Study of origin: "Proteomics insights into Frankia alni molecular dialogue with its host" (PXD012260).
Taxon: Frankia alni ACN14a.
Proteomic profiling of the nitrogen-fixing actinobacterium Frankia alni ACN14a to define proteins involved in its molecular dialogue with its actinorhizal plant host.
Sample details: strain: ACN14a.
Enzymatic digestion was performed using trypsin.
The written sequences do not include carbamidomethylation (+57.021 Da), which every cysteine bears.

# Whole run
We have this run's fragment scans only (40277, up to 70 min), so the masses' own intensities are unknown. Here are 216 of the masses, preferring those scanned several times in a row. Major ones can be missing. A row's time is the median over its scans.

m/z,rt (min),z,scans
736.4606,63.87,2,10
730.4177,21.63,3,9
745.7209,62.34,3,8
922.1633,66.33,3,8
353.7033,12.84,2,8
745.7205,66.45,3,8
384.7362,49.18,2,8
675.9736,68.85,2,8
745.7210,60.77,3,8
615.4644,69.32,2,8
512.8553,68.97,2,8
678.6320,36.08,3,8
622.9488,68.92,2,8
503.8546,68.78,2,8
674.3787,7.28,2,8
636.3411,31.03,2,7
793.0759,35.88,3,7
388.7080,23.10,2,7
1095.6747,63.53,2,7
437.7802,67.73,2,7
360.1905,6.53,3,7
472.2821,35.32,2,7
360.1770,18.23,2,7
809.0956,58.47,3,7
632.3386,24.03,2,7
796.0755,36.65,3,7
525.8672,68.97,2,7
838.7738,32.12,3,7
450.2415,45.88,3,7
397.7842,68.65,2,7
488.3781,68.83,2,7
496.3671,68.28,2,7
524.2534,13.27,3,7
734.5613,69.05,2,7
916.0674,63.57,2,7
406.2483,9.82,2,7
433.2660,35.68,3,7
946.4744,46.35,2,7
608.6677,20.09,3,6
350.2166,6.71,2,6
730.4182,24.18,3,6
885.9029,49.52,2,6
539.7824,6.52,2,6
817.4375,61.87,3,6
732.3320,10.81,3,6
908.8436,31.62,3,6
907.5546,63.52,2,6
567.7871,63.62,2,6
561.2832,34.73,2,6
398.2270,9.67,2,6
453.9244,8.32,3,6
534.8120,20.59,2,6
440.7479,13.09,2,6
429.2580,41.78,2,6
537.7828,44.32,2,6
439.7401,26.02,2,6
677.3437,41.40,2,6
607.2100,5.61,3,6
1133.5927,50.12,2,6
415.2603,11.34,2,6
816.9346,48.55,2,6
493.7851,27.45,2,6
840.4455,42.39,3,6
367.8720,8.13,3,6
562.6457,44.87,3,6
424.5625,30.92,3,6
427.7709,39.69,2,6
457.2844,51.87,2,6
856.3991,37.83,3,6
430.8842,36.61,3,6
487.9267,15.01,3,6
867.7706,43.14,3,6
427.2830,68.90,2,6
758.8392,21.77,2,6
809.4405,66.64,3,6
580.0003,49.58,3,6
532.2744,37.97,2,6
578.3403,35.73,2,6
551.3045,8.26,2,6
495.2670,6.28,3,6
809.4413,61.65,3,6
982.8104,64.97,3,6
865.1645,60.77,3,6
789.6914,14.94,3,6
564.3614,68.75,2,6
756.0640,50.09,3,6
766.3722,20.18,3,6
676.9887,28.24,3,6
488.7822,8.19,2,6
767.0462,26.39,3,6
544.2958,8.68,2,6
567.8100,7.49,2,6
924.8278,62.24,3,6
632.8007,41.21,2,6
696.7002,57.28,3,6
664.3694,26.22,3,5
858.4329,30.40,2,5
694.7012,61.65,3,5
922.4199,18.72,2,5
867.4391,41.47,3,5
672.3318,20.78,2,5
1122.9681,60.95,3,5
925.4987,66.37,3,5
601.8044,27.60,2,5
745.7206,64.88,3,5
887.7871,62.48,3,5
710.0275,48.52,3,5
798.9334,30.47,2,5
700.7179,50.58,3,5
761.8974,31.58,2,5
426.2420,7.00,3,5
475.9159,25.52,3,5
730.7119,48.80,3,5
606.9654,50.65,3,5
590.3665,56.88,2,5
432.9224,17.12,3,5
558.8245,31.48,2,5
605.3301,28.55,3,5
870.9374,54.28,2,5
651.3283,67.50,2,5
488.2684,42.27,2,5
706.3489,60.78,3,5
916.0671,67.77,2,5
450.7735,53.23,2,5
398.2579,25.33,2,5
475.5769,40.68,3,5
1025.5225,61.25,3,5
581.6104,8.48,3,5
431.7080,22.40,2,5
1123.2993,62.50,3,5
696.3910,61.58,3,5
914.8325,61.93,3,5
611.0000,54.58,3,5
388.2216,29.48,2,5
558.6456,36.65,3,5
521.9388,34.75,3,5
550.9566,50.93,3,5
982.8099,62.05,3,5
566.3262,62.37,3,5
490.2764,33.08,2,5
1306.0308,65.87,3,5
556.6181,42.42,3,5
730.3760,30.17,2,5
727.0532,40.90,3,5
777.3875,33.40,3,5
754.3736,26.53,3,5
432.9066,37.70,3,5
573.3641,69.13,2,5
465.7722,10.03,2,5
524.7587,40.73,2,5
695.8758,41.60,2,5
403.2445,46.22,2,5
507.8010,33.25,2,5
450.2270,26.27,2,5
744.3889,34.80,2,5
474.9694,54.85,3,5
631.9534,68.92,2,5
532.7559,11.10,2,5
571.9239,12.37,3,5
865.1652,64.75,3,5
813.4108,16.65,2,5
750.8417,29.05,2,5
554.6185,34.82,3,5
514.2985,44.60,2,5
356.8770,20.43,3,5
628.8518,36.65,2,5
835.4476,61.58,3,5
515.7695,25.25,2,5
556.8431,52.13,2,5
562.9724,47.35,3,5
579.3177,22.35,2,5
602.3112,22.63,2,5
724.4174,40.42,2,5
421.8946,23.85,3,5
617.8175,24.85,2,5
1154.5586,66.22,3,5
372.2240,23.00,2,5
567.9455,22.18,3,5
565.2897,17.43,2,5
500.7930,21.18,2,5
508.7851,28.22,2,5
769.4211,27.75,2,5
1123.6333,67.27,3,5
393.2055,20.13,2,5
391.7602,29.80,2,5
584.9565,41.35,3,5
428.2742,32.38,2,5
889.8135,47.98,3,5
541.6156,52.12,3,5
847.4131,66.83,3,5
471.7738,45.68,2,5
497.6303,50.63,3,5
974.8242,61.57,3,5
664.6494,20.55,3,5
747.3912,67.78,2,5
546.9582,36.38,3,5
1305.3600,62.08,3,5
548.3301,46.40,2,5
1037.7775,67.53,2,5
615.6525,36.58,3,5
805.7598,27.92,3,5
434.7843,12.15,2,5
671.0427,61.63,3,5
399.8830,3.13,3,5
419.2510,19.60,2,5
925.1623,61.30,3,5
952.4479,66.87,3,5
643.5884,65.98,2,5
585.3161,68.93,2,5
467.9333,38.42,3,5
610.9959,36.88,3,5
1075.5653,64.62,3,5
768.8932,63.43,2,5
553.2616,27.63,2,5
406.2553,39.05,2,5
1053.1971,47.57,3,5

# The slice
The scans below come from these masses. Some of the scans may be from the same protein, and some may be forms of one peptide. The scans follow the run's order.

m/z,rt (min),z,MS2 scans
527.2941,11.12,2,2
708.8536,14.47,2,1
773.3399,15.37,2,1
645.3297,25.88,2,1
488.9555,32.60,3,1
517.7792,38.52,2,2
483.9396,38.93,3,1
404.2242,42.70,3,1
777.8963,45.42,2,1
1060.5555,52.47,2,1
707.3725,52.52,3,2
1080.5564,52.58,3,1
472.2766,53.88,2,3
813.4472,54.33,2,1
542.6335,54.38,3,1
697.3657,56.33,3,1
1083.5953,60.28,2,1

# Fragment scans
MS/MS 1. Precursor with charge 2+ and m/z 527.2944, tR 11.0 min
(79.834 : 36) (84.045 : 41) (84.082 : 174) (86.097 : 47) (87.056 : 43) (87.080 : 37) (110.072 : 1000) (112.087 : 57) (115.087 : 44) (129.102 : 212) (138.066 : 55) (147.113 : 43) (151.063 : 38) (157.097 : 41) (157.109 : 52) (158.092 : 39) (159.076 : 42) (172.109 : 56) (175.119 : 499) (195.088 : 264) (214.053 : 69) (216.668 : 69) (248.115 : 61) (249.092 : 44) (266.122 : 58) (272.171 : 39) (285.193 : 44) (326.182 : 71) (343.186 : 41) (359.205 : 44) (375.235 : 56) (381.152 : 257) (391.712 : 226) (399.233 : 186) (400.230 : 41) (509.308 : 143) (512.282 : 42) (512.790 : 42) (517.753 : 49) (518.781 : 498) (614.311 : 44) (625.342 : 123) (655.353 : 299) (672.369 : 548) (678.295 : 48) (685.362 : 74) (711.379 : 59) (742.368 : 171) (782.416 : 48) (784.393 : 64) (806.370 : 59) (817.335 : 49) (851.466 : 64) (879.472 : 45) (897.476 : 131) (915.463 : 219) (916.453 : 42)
ID: RIEPAGSPAR
Match probability: 0.99
Source protein: Ferric uptake regulation protein (Ferric uptake regulator) (fur, Q0RKZ3)
Labelled peaks:
84.045,imm. E-H2O
86.097,imm. L/I
112.087,imm. R-NH3
157.109,y1-H2O
158.092,y1-NH3
175.119,y1
326.182,y3-NH3
399.233,b3
518.781,parent-NH3++
655.353,y7
711.379,b7
784.393,y8
879.472,b9
897.476,y9

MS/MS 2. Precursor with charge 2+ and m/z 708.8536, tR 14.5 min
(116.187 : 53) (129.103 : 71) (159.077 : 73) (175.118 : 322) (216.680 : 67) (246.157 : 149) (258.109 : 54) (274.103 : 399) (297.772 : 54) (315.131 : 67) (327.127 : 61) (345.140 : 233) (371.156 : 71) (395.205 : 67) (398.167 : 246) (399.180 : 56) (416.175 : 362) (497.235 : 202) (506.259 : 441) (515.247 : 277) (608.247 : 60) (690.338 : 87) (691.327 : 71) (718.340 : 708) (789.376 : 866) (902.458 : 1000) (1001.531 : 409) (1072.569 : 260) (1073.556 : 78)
ID: TGDAAVIAPDGHHR
Match probability: 0.99
Source protein: Fatty acid synthase (Acyl-CoA synthase) (FRAAL4918, Q0RG30)
Labelled peaks:
159.077,b2
175.118,y1
258.109,internal DAA
274.103,b3
315.131,internal GDAA
327.127,b4-H2O
345.140,b4
398.167,b5-H2O
416.175,b5
497.235,b6-H2O
506.259,y4
515.247,b6
718.340,y6
789.376,y7
902.458,y8
1001.531,y9
1072.569,y10

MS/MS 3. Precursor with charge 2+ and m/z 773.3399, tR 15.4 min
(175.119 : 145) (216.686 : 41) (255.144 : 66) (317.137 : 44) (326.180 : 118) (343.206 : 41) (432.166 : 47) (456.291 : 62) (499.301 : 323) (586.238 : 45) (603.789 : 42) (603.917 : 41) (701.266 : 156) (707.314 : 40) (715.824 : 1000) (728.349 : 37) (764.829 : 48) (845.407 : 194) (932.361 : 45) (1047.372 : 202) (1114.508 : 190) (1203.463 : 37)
ID: DCRPGDSGSDGVPAR
Match probability: 0.99
Source protein: Ferric uptake regulation protein (Ferric uptake regulator) (fur, Q0RKZ3)
Labelled peaks:
175.119,y1
317.137,internal CR
326.180,y3-NH3
343.206,y3
432.166,b3
499.301,y5
586.238,b5
701.266,b6
707.314,y14-NH3++
715.824,y14++
764.829,parent-NH3++
845.407,y9
932.361,b9
1047.372,b10
1114.508,y12
1203.463,b12

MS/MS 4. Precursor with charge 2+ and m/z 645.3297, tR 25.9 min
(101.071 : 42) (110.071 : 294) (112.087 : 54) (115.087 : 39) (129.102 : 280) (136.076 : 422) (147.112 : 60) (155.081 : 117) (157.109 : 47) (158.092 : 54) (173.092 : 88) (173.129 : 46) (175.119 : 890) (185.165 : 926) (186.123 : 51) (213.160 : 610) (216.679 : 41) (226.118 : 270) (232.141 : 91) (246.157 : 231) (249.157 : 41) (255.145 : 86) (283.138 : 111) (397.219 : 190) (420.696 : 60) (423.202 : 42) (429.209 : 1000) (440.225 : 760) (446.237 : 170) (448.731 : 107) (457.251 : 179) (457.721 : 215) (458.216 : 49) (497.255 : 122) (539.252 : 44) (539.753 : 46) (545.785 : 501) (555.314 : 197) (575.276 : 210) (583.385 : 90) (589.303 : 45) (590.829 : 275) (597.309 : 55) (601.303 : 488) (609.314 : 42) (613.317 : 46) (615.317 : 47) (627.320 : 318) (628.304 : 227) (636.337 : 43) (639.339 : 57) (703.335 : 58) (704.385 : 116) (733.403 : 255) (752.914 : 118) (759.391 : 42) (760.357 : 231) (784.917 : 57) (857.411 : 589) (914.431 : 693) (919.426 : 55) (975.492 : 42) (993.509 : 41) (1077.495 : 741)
ID: VIYGPGQEAEAR
Match probability: 0.99
Source protein: Transcriptional regulator (FRAAL4760, Q0RGI6)
Labelled peaks:
101.071,imm. Q
112.087,imm. R-NH3
136.076,imm. Y
155.081,internal GP
157.109,y1-H2O
158.092,y1-NH3
175.119,y1
185.165,a2
213.160,b2
246.157,y2
283.138,internal PGQ
420.696,y8-NH3++
429.209,y8++
446.237,y4
457.721,y9++
539.252,y10++
539.753,y10++ isotope
575.276,y5
703.335,y6
760.357,y7
857.411,y8
914.431,y9
1077.495,y10

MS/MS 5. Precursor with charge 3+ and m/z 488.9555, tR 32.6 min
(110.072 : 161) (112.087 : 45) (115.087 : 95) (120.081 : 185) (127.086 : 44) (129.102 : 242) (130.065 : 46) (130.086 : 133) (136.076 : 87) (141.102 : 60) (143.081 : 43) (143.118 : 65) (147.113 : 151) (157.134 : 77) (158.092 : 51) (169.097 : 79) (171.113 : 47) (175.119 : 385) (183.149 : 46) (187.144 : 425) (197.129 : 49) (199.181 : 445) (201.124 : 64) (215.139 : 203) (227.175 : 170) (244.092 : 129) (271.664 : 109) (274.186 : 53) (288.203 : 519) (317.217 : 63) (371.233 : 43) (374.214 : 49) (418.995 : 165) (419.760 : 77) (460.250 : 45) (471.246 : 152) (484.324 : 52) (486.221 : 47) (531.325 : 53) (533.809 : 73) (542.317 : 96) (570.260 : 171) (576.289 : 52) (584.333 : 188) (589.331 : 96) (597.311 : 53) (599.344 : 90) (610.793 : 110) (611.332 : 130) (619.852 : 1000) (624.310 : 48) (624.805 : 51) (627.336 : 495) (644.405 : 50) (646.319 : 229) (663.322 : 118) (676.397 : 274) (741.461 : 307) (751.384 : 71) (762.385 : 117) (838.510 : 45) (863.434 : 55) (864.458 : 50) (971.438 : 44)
ID: RAGWVGPPLKDIR
Match probability: 0.90
Source protein: Fatty acid synthase (Acyl-CoA synthase) (FRAAL4918, Q0RG30)
Labelled peaks:
112.087,imm. R-NH3
158.092,y1-NH3
175.119,y1
288.203,y2
371.233,y6++
419.760,y7++
471.246,b4
531.325,y4
589.331,b11++
599.344,a6
627.336,b6
644.405,y5
741.461,y6
838.510,y7

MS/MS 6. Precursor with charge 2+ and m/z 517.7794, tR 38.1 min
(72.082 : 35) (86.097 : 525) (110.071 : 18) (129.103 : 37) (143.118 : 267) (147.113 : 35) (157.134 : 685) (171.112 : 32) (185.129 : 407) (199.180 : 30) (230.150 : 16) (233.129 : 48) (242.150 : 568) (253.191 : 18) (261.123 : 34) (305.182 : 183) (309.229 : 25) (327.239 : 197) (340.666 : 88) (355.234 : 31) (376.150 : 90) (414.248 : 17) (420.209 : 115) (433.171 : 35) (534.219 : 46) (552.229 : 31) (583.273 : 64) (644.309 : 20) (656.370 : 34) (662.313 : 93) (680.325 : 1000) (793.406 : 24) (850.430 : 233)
ID: ALGIPYDGTK
Match probability: 0.99
Source protein: Dihydrodipicolinate reductase N-terminal domain-containing protein (FRAAL4027, Q0RIJ9)
Labelled peaks:
86.097,imm. L/I
129.103,y1-H2O
143.118,internal LG-CO
147.113,y1
157.134,a2
171.112,internal LG
185.129,b2
230.150,y2-H2O
233.129,internal PY-CO
242.150,b3
261.123,internal PY
305.182,y3
327.239,a4
340.666,y6++
355.234,b4
376.150,internal PYD
420.209,y4
433.171,internal PYDG
534.219,internal PYDGT
583.273,y5
662.313,y6-H2O
680.325,y6
793.406,y7
850.430,y8

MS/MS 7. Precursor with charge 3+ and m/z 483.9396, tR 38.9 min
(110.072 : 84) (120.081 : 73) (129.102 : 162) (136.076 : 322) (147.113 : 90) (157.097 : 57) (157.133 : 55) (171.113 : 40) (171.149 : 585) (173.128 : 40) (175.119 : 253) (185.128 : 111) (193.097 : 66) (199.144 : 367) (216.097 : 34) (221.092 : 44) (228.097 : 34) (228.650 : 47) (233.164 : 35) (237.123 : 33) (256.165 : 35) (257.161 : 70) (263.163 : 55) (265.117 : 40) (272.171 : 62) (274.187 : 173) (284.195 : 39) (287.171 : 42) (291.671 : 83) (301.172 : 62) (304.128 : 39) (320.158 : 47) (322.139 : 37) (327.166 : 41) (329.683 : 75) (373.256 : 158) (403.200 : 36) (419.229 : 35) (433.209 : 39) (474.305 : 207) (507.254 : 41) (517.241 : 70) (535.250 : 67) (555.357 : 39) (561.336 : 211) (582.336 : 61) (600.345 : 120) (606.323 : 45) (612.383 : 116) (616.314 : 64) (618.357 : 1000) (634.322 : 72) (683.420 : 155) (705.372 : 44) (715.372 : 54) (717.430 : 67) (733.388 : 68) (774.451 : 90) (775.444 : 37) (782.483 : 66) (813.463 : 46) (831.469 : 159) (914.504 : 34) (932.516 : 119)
ID: VVVGYTGGVGSTVVR
Match probability: 0.99
Source protein: Dihydrodipicolinate reductase N-terminal domain-containing protein (FRAAL4027, Q0RIJ9)
Labelled peaks:
129.102,internal VG-CO
136.076,imm. Y
157.097,internal VG
171.149,a2
175.119,y1
193.097,internal GY-CO
199.144,b2
216.097,internal TGG
221.092,internal GY
228.650,y4-H2O++
237.123,internal YT-CO
256.165,internal VVG
257.161,y2-NH3
265.117,internal YT
274.187,y2
301.172,y6-NH3++
304.128,internal GYT-H2O
320.158,internal VGY
322.139,internal GYT
373.256,y3
419.229,internal VVGY
474.305,y4
561.336,y5
600.345,y6-H2O
618.357,y6
715.372,b8-H2O
717.430,y7
733.388,b8
774.451,y8
813.463,y9-H2O
831.469,y9
914.504,y10-H2O
932.516,y10

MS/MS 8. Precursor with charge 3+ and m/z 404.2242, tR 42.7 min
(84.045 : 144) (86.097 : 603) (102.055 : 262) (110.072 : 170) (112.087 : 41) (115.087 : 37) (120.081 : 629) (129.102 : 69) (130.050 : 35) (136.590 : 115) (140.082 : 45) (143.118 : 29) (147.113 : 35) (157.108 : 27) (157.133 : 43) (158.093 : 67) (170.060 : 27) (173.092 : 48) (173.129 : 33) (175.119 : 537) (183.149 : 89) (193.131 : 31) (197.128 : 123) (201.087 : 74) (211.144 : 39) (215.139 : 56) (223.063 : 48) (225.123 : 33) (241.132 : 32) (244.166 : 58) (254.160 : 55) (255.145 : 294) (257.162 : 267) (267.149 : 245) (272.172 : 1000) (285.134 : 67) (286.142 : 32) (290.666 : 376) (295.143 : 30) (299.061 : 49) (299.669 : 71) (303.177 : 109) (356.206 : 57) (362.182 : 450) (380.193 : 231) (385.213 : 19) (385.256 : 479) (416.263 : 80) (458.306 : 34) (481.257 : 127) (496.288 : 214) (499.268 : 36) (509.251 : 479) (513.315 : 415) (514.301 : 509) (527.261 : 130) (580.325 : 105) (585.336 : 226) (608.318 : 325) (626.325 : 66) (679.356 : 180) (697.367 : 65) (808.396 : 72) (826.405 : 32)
ID: EIHFVAELPR
Match probability: 0.99
Source protein: Fatty acid synthase (Acyl-CoA synthase) (FRAAL4918, Q0RG30)
Labelled peaks:
84.045,imm. E-H2O
86.097,imm. L/I
102.055,a1
110.072,imm. H
112.087,imm. R-NH3
120.081,imm. F
136.590,y2++
157.108,y1-H2O
158.093,y1-NH3
173.092,internal AE-CO
175.119,y1
183.149,internal LP-CO
193.131,y3++
201.087,internal AE
211.144,internal LP
215.139,a2
225.123,b2-H2O
254.160,y2-H2O
255.145,y2-NH3
272.172,y2
285.134,internal HF
362.182,b3-H2O
380.193,b3
385.256,y3
496.288,y4-H2O
499.268,a4
509.251,b4-H2O
514.301,y4
527.261,b4
585.336,y5
608.318,b5-H2O
626.325,b5
679.356,b6-H2O
697.367,b6
808.396,b7-H2O
826.405,b7

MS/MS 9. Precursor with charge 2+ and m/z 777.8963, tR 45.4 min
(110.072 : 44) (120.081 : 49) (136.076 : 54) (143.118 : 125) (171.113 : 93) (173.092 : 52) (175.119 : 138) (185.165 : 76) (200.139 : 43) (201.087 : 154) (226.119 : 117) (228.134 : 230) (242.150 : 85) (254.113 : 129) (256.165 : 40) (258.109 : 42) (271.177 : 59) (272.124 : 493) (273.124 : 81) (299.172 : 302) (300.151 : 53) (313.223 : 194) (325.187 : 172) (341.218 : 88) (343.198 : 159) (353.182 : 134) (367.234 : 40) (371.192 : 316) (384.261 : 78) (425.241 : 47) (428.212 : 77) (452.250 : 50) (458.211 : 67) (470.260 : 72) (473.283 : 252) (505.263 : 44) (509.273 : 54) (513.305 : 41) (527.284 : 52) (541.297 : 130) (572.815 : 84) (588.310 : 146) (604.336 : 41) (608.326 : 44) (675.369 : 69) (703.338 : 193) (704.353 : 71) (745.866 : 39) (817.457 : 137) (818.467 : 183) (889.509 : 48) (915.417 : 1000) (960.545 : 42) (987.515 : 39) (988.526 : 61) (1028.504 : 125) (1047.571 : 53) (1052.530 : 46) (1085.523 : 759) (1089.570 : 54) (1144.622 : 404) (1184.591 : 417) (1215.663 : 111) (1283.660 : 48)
ID: EAAVVGLPDDDLGQR
Match probability: 0.90
Source protein: Fatty acid synthase (Acyl-CoA synthase) (FRAAL4918, Q0RG30)
Labelled peaks:
173.092,a2
175.119,y1
201.087,b2
242.150,internal AAV
254.113,b3-H2O
256.165,internal VVG
272.124,b3
299.172,internal LGQ
343.198,a4
353.182,b4-H2O
367.234,internal VGLP
371.192,b4
452.250,b5-H2O
458.211,y8++
470.260,b5
473.283,y4
509.273,b6-H2O
527.284,b6
588.310,y5
703.338,y6
915.417,y8
1028.504,y9
1085.523,y10
1184.591,y11
1283.660,y12
Probably co-isolated: IGGIAPSATLAVDATAK (2+, m/z 778.44): b2 171.113, b3 228.134, b4 341.218, y5 505.263, y7 675.369, y11 1047.571, y12 1144.622, y13 1215.663

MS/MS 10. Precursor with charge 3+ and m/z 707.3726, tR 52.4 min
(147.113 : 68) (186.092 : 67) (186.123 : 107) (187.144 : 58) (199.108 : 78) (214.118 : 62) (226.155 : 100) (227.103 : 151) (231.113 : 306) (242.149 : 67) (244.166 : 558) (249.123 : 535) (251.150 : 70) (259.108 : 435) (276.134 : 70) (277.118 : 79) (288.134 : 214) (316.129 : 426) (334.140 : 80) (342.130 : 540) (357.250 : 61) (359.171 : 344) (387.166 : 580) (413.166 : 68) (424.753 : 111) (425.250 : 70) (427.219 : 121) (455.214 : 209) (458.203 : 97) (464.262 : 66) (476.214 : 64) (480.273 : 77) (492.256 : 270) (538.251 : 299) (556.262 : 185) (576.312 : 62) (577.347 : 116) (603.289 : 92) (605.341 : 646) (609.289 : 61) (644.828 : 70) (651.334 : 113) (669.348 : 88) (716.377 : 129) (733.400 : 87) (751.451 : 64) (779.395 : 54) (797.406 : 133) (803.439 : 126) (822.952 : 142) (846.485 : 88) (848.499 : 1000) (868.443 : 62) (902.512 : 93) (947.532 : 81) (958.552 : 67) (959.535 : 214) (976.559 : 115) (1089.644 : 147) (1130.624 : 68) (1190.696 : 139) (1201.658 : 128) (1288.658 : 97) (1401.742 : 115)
ID: EFGAAPEDLTLQPSGLHIPK
Match probability: 0.99
Source protein: Dihydrodipicolinate reductase N-terminal domain-containing protein (FRAAL4027, Q0RIJ9)
Labelled peaks:
147.113,y1
199.108,internal PE-CO
226.155,y2-H2O
227.103,internal PE
242.149,internal LQ
244.166,y2
249.123,a2
251.150,internal LH
259.108,b2-H2O
276.134,internal FGA
277.118,b2
316.129,b3-H2O
334.140,b3
342.130,internal PED
357.250,y3
387.166,b4-H2O
413.166,internal APED
424.753,y8++
455.214,internal PEDL
458.203,b5-H2O
476.214,b5
480.273,y9-NH3++
492.256,internal PSGLH
556.262,internal PEDLT
605.341,internal PSGLHI
669.348,internal PEDLTL
751.451,y7
822.952,y15++
848.499,y8
958.552,y9-H2O
959.535,y9-NH3
976.559,y9
1089.644,y10
1190.696,y11
Probably co-isolated: NVADLVNISSVAGR (2+, m/z 707.89): b2 214.118, y6 576.312, y8 803.439, y9 902.512, y11 1130.624, y12 1201.658

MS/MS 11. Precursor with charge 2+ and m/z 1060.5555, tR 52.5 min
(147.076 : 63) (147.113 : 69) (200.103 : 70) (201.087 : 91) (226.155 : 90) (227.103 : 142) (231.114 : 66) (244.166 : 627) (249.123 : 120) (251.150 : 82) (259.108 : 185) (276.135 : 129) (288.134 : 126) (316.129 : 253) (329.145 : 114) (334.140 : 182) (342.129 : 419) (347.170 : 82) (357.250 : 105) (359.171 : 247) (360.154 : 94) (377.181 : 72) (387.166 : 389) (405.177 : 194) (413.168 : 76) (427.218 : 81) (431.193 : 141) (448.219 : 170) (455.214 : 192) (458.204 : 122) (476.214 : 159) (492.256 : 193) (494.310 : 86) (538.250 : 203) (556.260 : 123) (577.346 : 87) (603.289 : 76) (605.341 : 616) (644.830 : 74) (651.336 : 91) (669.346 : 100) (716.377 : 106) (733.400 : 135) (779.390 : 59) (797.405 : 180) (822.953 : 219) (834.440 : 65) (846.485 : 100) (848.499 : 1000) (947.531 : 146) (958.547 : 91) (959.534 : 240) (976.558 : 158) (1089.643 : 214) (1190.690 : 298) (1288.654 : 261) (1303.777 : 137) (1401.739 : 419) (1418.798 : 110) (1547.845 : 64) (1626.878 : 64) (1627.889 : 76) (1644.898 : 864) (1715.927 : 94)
Same neutral mass as scan 10, at another charge and at about the same time. Shared peaks include that scan's y1, y2, y3, y8, y9, y10, y11 and y15++.
ID: EFGAAPEDLTLQPSGLHIPK
Match probability: 0.99
Source protein: Dihydrodipicolinate reductase N-terminal domain-containing protein (FRAAL4027, Q0RIJ9)
Labelled peaks:
147.113,y1
200.103,internal GAA
226.155,y2-H2O
227.103,internal PE
244.166,y2
249.123,a2
251.150,internal LH
259.108,b2-H2O
276.135,internal FGA
316.129,b3-H2O
334.140,b3
342.129,internal PED
347.170,internal FGAA
357.250,y3
377.181,a4
387.166,b4-H2O
405.177,b4
413.168,internal APED
448.219,a5
455.214,internal PEDL
458.204,b5-H2O
476.214,b5
492.256,internal PSGLH
494.310,y4
556.260,internal PEDLT
605.341,internal PSGLHI
669.346,internal PEDLTL
822.953,y15++
848.499,y8
958.547,y9-H2O
959.534,y9-NH3
976.558,y9
1089.643,y10
1190.690,y11
1303.777,y12
1418.798,y13
1547.845,y14
1626.878,y15-H2O
1627.889,y15-H2O isotope
1644.898,y15
1715.927,y16

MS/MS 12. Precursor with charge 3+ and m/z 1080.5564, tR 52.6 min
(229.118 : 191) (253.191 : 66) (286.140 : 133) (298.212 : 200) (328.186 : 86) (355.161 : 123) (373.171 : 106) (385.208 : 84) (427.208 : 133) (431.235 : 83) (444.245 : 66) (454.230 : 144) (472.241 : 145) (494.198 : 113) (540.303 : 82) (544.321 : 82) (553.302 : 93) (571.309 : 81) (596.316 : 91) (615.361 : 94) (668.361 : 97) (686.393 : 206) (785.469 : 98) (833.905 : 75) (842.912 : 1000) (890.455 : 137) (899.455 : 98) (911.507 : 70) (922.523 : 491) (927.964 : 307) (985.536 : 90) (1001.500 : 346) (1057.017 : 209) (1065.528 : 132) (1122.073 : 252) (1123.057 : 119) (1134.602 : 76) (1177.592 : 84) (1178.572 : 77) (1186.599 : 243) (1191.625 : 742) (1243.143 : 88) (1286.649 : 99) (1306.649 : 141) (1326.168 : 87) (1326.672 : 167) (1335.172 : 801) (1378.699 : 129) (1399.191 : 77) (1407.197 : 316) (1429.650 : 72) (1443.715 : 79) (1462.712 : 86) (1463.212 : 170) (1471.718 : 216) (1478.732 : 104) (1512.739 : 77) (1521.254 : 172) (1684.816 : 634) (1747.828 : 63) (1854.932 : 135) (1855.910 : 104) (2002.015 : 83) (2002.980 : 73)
ID: VVVEGSPSIELQFGLPGSHDGPDHVAALNAAR
Match probability: 0.99
Source protein: Dihydrodipicolinate reductase N-terminal domain-containing protein (FRAAL4027, Q0RIJ9)
Labelled peaks:
229.118,internal VE
286.140,internal VEG
298.212,b3
328.186,internal VVE
373.171,internal VEGS
385.208,internal VVEG
431.235,y4
494.198,internal PGSHD
540.303,internal PSIEL
544.321,y5
553.302,b6-H2O
571.309,b6
596.316,y12++
615.361,y6
668.361,b7
686.393,y7
785.469,y8
833.905,y17-H2O++
842.912,y17++
890.455,y18-H2O++
899.455,y18++
922.523,y9
927.964,y19++
1001.500,y20++
1057.017,y21-NH3++
1065.528,y21++
1122.073,y22++
1134.602,y11
1177.592,y23-H2O++
1186.599,y23++
1191.625,y12
1243.143,y24++
1286.649,y25++
1306.649,y13
1326.168,y26-H2O++
1326.672,y26-NH3++
1335.172,y26++
1378.699,y27++
1407.197,y28++
1443.715,y14
1462.712,y29-H2O++
1463.212,y29-NH3++
1471.718,y29++
1512.739,y15-H2O
1521.254,y30++
1684.816,y17
1854.932,y19
2002.015,y20

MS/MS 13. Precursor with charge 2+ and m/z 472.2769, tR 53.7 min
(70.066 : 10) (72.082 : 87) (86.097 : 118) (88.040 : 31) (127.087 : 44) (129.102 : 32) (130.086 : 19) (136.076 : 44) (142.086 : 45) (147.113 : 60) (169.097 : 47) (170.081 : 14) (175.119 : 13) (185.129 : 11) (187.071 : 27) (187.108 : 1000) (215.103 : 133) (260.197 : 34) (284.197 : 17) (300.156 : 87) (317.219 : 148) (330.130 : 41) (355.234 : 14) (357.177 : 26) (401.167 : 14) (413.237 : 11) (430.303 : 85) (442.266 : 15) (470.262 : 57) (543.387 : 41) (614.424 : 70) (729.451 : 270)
ID: DVDALIGLK
Match probability: 0.99
Source protein: Dihydrodipicolinate reductase N-terminal domain-containing protein (FRAAL4027, Q0RIJ9)
Labelled peaks:
72.082,imm. V
86.097,imm. L/I
88.040,a1
129.102,y1-H2O
130.086,y1-NH3
147.113,y1
185.129,internal AL
187.071,internal DA
187.108,a2
215.103,b2
260.197,y2
284.197,internal LIG
300.156,internal DAL
317.219,y3
330.130,b3
355.234,internal ALIG
401.167,b4
413.237,internal DALI
430.303,y4
543.387,y5
614.424,y6
729.451,y7

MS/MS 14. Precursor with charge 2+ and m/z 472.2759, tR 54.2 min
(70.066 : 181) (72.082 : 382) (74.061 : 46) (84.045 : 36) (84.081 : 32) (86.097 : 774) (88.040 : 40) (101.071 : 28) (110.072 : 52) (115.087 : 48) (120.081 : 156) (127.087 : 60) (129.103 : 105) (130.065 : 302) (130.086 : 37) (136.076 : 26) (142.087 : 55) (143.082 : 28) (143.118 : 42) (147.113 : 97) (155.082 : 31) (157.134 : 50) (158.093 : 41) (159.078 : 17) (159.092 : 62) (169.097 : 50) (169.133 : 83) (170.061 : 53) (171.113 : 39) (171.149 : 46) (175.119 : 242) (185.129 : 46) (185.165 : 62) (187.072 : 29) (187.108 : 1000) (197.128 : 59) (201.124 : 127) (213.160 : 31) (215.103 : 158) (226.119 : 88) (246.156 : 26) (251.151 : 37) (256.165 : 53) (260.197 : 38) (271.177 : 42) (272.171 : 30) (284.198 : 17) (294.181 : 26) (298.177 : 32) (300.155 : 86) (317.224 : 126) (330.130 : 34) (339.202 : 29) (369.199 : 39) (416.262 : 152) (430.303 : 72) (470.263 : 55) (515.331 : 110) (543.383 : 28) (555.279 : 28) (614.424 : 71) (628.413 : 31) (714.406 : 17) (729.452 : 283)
The same precursor as scan 13. Shared peaks include scan 13's b2, b3, y1, y2, y4, y5, y6 and y7.
ID: DVDALIGLK
Match probability: 0.99
Source protein: Dihydrodipicolinate reductase N-terminal domain-containing protein (FRAAL4027, Q0RIJ9)
Labelled peaks:
72.082,imm. V
84.081,imm. K-NH3
86.097,imm. L/I
88.040,a1
129.103,y1-H2O
130.086,y1-NH3
143.118,internal IG-CO
147.113,y1
157.134,internal AL-CO
159.078,internal DA-CO
171.113,internal IG
185.129,internal AL
187.072,internal DA
187.108,a2
215.103,b2
260.197,y2
284.198,internal LIG
300.155,internal DAL
330.130,b3
430.303,y4
543.383,y5
614.424,y6
729.452,y7

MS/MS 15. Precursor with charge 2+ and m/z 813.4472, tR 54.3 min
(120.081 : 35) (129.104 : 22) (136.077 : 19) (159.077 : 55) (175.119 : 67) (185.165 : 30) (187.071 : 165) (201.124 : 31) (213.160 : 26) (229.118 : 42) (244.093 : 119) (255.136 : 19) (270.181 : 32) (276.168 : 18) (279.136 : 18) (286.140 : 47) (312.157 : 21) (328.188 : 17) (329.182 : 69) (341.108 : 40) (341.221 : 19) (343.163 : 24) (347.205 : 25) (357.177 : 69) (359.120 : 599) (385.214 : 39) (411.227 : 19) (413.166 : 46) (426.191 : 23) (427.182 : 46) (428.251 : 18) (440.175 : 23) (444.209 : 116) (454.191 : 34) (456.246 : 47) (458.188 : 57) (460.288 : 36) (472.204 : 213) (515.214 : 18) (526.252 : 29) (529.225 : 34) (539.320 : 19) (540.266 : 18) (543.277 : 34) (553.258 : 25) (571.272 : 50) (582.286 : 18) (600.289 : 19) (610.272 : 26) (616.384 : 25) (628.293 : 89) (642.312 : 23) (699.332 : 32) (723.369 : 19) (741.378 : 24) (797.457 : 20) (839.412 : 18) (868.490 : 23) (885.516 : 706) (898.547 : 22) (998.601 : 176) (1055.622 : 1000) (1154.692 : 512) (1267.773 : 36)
ID: DAGDIVGIAPTGVIATR
Match probability: 0.99
Source protein: Dihydrodipicolinate reductase N-terminal domain-containing protein (FRAAL4027, Q0RIJ9)
Labelled peaks:
159.077,a2
175.119,y1
185.165,internal IV-CO
187.071,b2
201.124,internal DI-CO
213.160,internal IV
229.118,internal DI
244.093,b3
270.181,internal IVG
276.168,y2
286.140,internal GDI
328.188,internal DIV
341.108,b4-H2O
341.221,internal VGIA
347.205,y3
357.177,internal AGDI
359.120,b4
444.209,a5
454.191,b5-H2O
460.288,y4
472.204,b5
539.320,internal PTGVIA
543.277,a6
553.258,b6-H2O
571.272,b6
616.384,y6
628.293,b7
723.369,b8-H2O
741.378,b8
797.457,y8-NH3
868.490,y9-NH3
885.516,y9
998.601,y10
1055.622,y11
1154.692,y12
1267.773,y13

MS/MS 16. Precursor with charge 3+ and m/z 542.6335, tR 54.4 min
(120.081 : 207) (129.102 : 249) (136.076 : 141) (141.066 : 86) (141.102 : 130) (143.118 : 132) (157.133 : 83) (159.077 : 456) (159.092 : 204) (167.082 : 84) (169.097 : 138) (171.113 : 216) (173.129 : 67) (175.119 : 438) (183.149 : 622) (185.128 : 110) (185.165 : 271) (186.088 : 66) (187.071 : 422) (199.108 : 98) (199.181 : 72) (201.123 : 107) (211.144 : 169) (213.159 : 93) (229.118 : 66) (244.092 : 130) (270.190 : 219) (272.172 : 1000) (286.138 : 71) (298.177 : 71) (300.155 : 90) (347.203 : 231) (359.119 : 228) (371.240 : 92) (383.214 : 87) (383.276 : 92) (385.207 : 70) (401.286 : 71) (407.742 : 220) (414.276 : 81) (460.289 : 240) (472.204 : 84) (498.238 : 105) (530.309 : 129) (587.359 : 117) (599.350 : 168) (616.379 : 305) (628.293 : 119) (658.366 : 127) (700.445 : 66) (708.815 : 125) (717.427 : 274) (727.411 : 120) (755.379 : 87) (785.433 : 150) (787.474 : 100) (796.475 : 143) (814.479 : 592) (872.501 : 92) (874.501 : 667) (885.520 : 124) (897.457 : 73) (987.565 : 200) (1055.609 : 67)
The same neutral mass as scan 15, at another charge and at about the same time. Shared peaks include scan 15's b4, b5, b7, y1, y3, y4, y6 and y9.
ID: DAGDIVGIAPTGVIATR
Match probability: 0.99
Source protein: Dihydrodipicolinate reductase N-terminal domain-containing protein (FRAAL4027, Q0RIJ9)
Labelled peaks:
159.077,a2
175.119,y1
187.071,b2
244.092,b3
286.138,internal GDI
347.203,y3
359.119,b4
385.207,internal GDIV
407.742,y8++
460.289,y4
472.204,b5
599.350,y6-NH3
616.379,y6
628.293,b7
717.427,y7
796.475,y8-H2O
814.479,y8
885.520,y9

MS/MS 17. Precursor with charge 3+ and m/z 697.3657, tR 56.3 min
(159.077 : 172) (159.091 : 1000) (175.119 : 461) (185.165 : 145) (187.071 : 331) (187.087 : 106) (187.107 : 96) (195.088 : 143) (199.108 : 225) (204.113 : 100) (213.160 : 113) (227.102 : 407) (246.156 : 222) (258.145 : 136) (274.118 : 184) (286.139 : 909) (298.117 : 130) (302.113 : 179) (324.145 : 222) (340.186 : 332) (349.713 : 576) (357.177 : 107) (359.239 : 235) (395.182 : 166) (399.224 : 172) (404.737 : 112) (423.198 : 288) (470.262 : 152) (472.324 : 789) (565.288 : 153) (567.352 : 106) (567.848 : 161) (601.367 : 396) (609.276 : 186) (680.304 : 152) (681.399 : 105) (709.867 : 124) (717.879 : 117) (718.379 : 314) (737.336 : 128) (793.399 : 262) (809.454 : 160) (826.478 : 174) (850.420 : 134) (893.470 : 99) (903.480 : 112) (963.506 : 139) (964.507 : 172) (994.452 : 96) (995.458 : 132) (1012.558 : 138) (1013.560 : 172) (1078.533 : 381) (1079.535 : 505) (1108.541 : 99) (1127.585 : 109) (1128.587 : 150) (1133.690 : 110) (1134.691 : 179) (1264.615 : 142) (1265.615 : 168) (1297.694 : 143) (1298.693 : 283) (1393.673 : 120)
ID: ADVLAWHGIDWQPELIAR
Match probability: 0.99
Source protein: Dihydrodipicolinate reductase N-terminal domain-containing protein (FRAAL4027, Q0RIJ9)
Labelled peaks:
159.077,a2
159.091,imm. W
175.119,y1
185.165,internal VL-CO
187.071,b2
195.088,internal HG
199.108,internal PE-CO
213.160,internal VL
227.102,internal PE
246.156,y2
258.145,a3
274.118,internal DW-CO
286.139,b3
302.113,internal DW
324.145,internal WH
340.186,internal PEL
349.713,y6++
359.239,y3
395.182,internal AWH
399.224,b4
404.737,y7-H2O++
423.198,internal HGID
470.262,b5
472.324,y4
601.367,y5
681.399,y6-NH3
717.879,y12++
793.399,b7
809.454,y7-NH3
826.478,y7
850.420,b8
963.506,b9
1012.558,y8
1013.560,y8 isotope
1078.533,b10
1079.535,b10 isotope
1127.585,y9
1128.587,y9 isotope
1264.615,b11
1265.615,b11 isotope
1297.694,y11

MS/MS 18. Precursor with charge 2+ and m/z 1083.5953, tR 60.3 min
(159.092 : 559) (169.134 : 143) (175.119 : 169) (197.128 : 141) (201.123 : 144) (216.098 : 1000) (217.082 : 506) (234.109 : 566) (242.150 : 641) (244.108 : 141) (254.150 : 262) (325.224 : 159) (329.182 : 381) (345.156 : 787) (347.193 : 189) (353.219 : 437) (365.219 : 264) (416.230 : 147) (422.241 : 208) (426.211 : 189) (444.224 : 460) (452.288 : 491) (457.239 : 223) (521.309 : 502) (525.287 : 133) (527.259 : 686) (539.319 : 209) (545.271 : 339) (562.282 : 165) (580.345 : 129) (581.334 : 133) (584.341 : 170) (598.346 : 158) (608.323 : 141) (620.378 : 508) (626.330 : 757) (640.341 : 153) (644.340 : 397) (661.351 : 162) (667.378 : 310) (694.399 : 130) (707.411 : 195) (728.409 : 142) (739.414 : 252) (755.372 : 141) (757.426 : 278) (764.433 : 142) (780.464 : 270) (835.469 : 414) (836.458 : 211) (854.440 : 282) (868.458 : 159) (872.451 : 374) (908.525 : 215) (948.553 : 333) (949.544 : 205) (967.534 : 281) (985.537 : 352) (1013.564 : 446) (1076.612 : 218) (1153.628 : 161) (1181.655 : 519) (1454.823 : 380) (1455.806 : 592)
ID: TGWVTVLDLPAPVGVVSGALQS
Match probability: 0.99
Source protein: Dihydrodipicolinate reductase N-terminal domain-containing protein (FRAAL4027, Q0RIJ9)
Labelled peaks:
159.092,imm. W
169.134,internal PV-CO
197.128,internal PV
201.123,internal VT
216.098,y2-H2O
217.082,y2-NH3
234.109,y2
242.150,internal LQ
244.108,internal GW
254.150,internal PVG
329.182,y3-H2O
345.156,b3
347.193,y3
353.219,internal PVGV
365.219,internal PAPV
416.230,a4
422.241,internal PAPVG
426.211,b4-H2O
444.224,b4
452.288,internal PVGVV
457.239,y5-H2O
521.309,internal PAPVGV
527.259,b5-H2O
539.319,internal PVGVVS
545.271,b5
562.282,y6
626.330,b6-H2O
644.340,b6
661.351,y7
739.414,b7-H2O
757.426,b7
854.440,b8-H2O
872.451,b8
967.534,b9-H2O
985.537,b9
1013.564,y11
1153.628,b11
1181.655,y13

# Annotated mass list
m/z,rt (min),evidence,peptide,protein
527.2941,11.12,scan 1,RIEPAGSPAR,fur
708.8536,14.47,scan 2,TGDAAVIAPDGHHR,Fatty acid synthase (Acyl-CoA synthase) (Q0RG30)
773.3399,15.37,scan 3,DCRPGDSGSDGVPAR,fur
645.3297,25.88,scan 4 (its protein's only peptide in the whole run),VIYGPGQEAEAR,Transcriptional regulator (Q0RGI6) (rests on one peptide)
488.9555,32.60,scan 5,RAGWVGPPLKDIR,Fatty acid synthase (Acyl-CoA synthase) (Q0RG30)
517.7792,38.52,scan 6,ALGIPYDGTK,Dihydrodipicolinate reductase N-terminal domain-containing protein (Q0RIJ9)
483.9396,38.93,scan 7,VVVGYTGGVGSTVVR,Dihydrodipicolinate reductase N-terminal domain-containing protein (Q0RIJ9)
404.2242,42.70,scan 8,EIHFVAELPR,Fatty acid synthase (Acyl-CoA synthase) (Q0RG30)
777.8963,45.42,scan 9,EAAVVGLPDDDLGQR,Fatty acid synthase (Acyl-CoA synthase) (Q0RG30)
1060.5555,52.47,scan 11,EFGAAPEDLTLQPSGLHIPK,Dihydrodipicolinate reductase N-terminal domain-containing protein (Q0RIJ9)
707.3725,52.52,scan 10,EFGAAPEDLTLQPSGLHIPK,Dihydrodipicolinate reductase N-terminal domain-containing protein (Q0RIJ9)
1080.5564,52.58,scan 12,VVVEGSPSIELQFGLPGSHDGPDHVAALNAAR,Dihydrodipicolinate reductase N-terminal domain-containing protein (Q0RIJ9)
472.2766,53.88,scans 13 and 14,DVDALIGLK,Dihydrodipicolinate reductase N-terminal domain-containing protein (Q0RIJ9)
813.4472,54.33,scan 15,DAGDIVGIAPTGVIATR,Dihydrodipicolinate reductase N-terminal domain-containing protein (Q0RIJ9)
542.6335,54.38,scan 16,DAGDIVGIAPTGVIATR,Dihydrodipicolinate reductase N-terminal domain-containing protein (Q0RIJ9)
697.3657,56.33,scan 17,ADVLAWHGIDWQPELIAR,Dihydrodipicolinate reductase N-terminal domain-containing protein (Q0RIJ9)
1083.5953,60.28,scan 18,TGWVTVLDLPAPVGVVSGALQS,Dihydrodipicolinate reductase N-terminal domain-containing protein (Q0RIJ9)

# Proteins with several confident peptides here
- Scans 1 and 3: 2 peptides of Ferric uptake regulation protein (Ferric uptake regulator) (fur, Q0RKZ3). These scans cover residues 69-78 and 134-148 of its 148 residues.
- Scans 2, 5, 8 and 9: 4 peptides of Fatty acid synthase (Acyl-CoA synthase) (FRAAL4918, Q0RG30). These scans cover residues 301-313, 365-378, 412-426 and 466-475 of its 492 residues.
- Scans 6, 7, 10, 11, 12, 13, 14, 15, 16, 17 and 18: 8 peptides of Dihydrodipicolinate reductase N-terminal domain-containing protein (FRAAL4027, Q0RIJ9). These scans cover residues 5-19, 43-86, 209-218, 223-242, 289-320 and 334-355 of its 355 residues.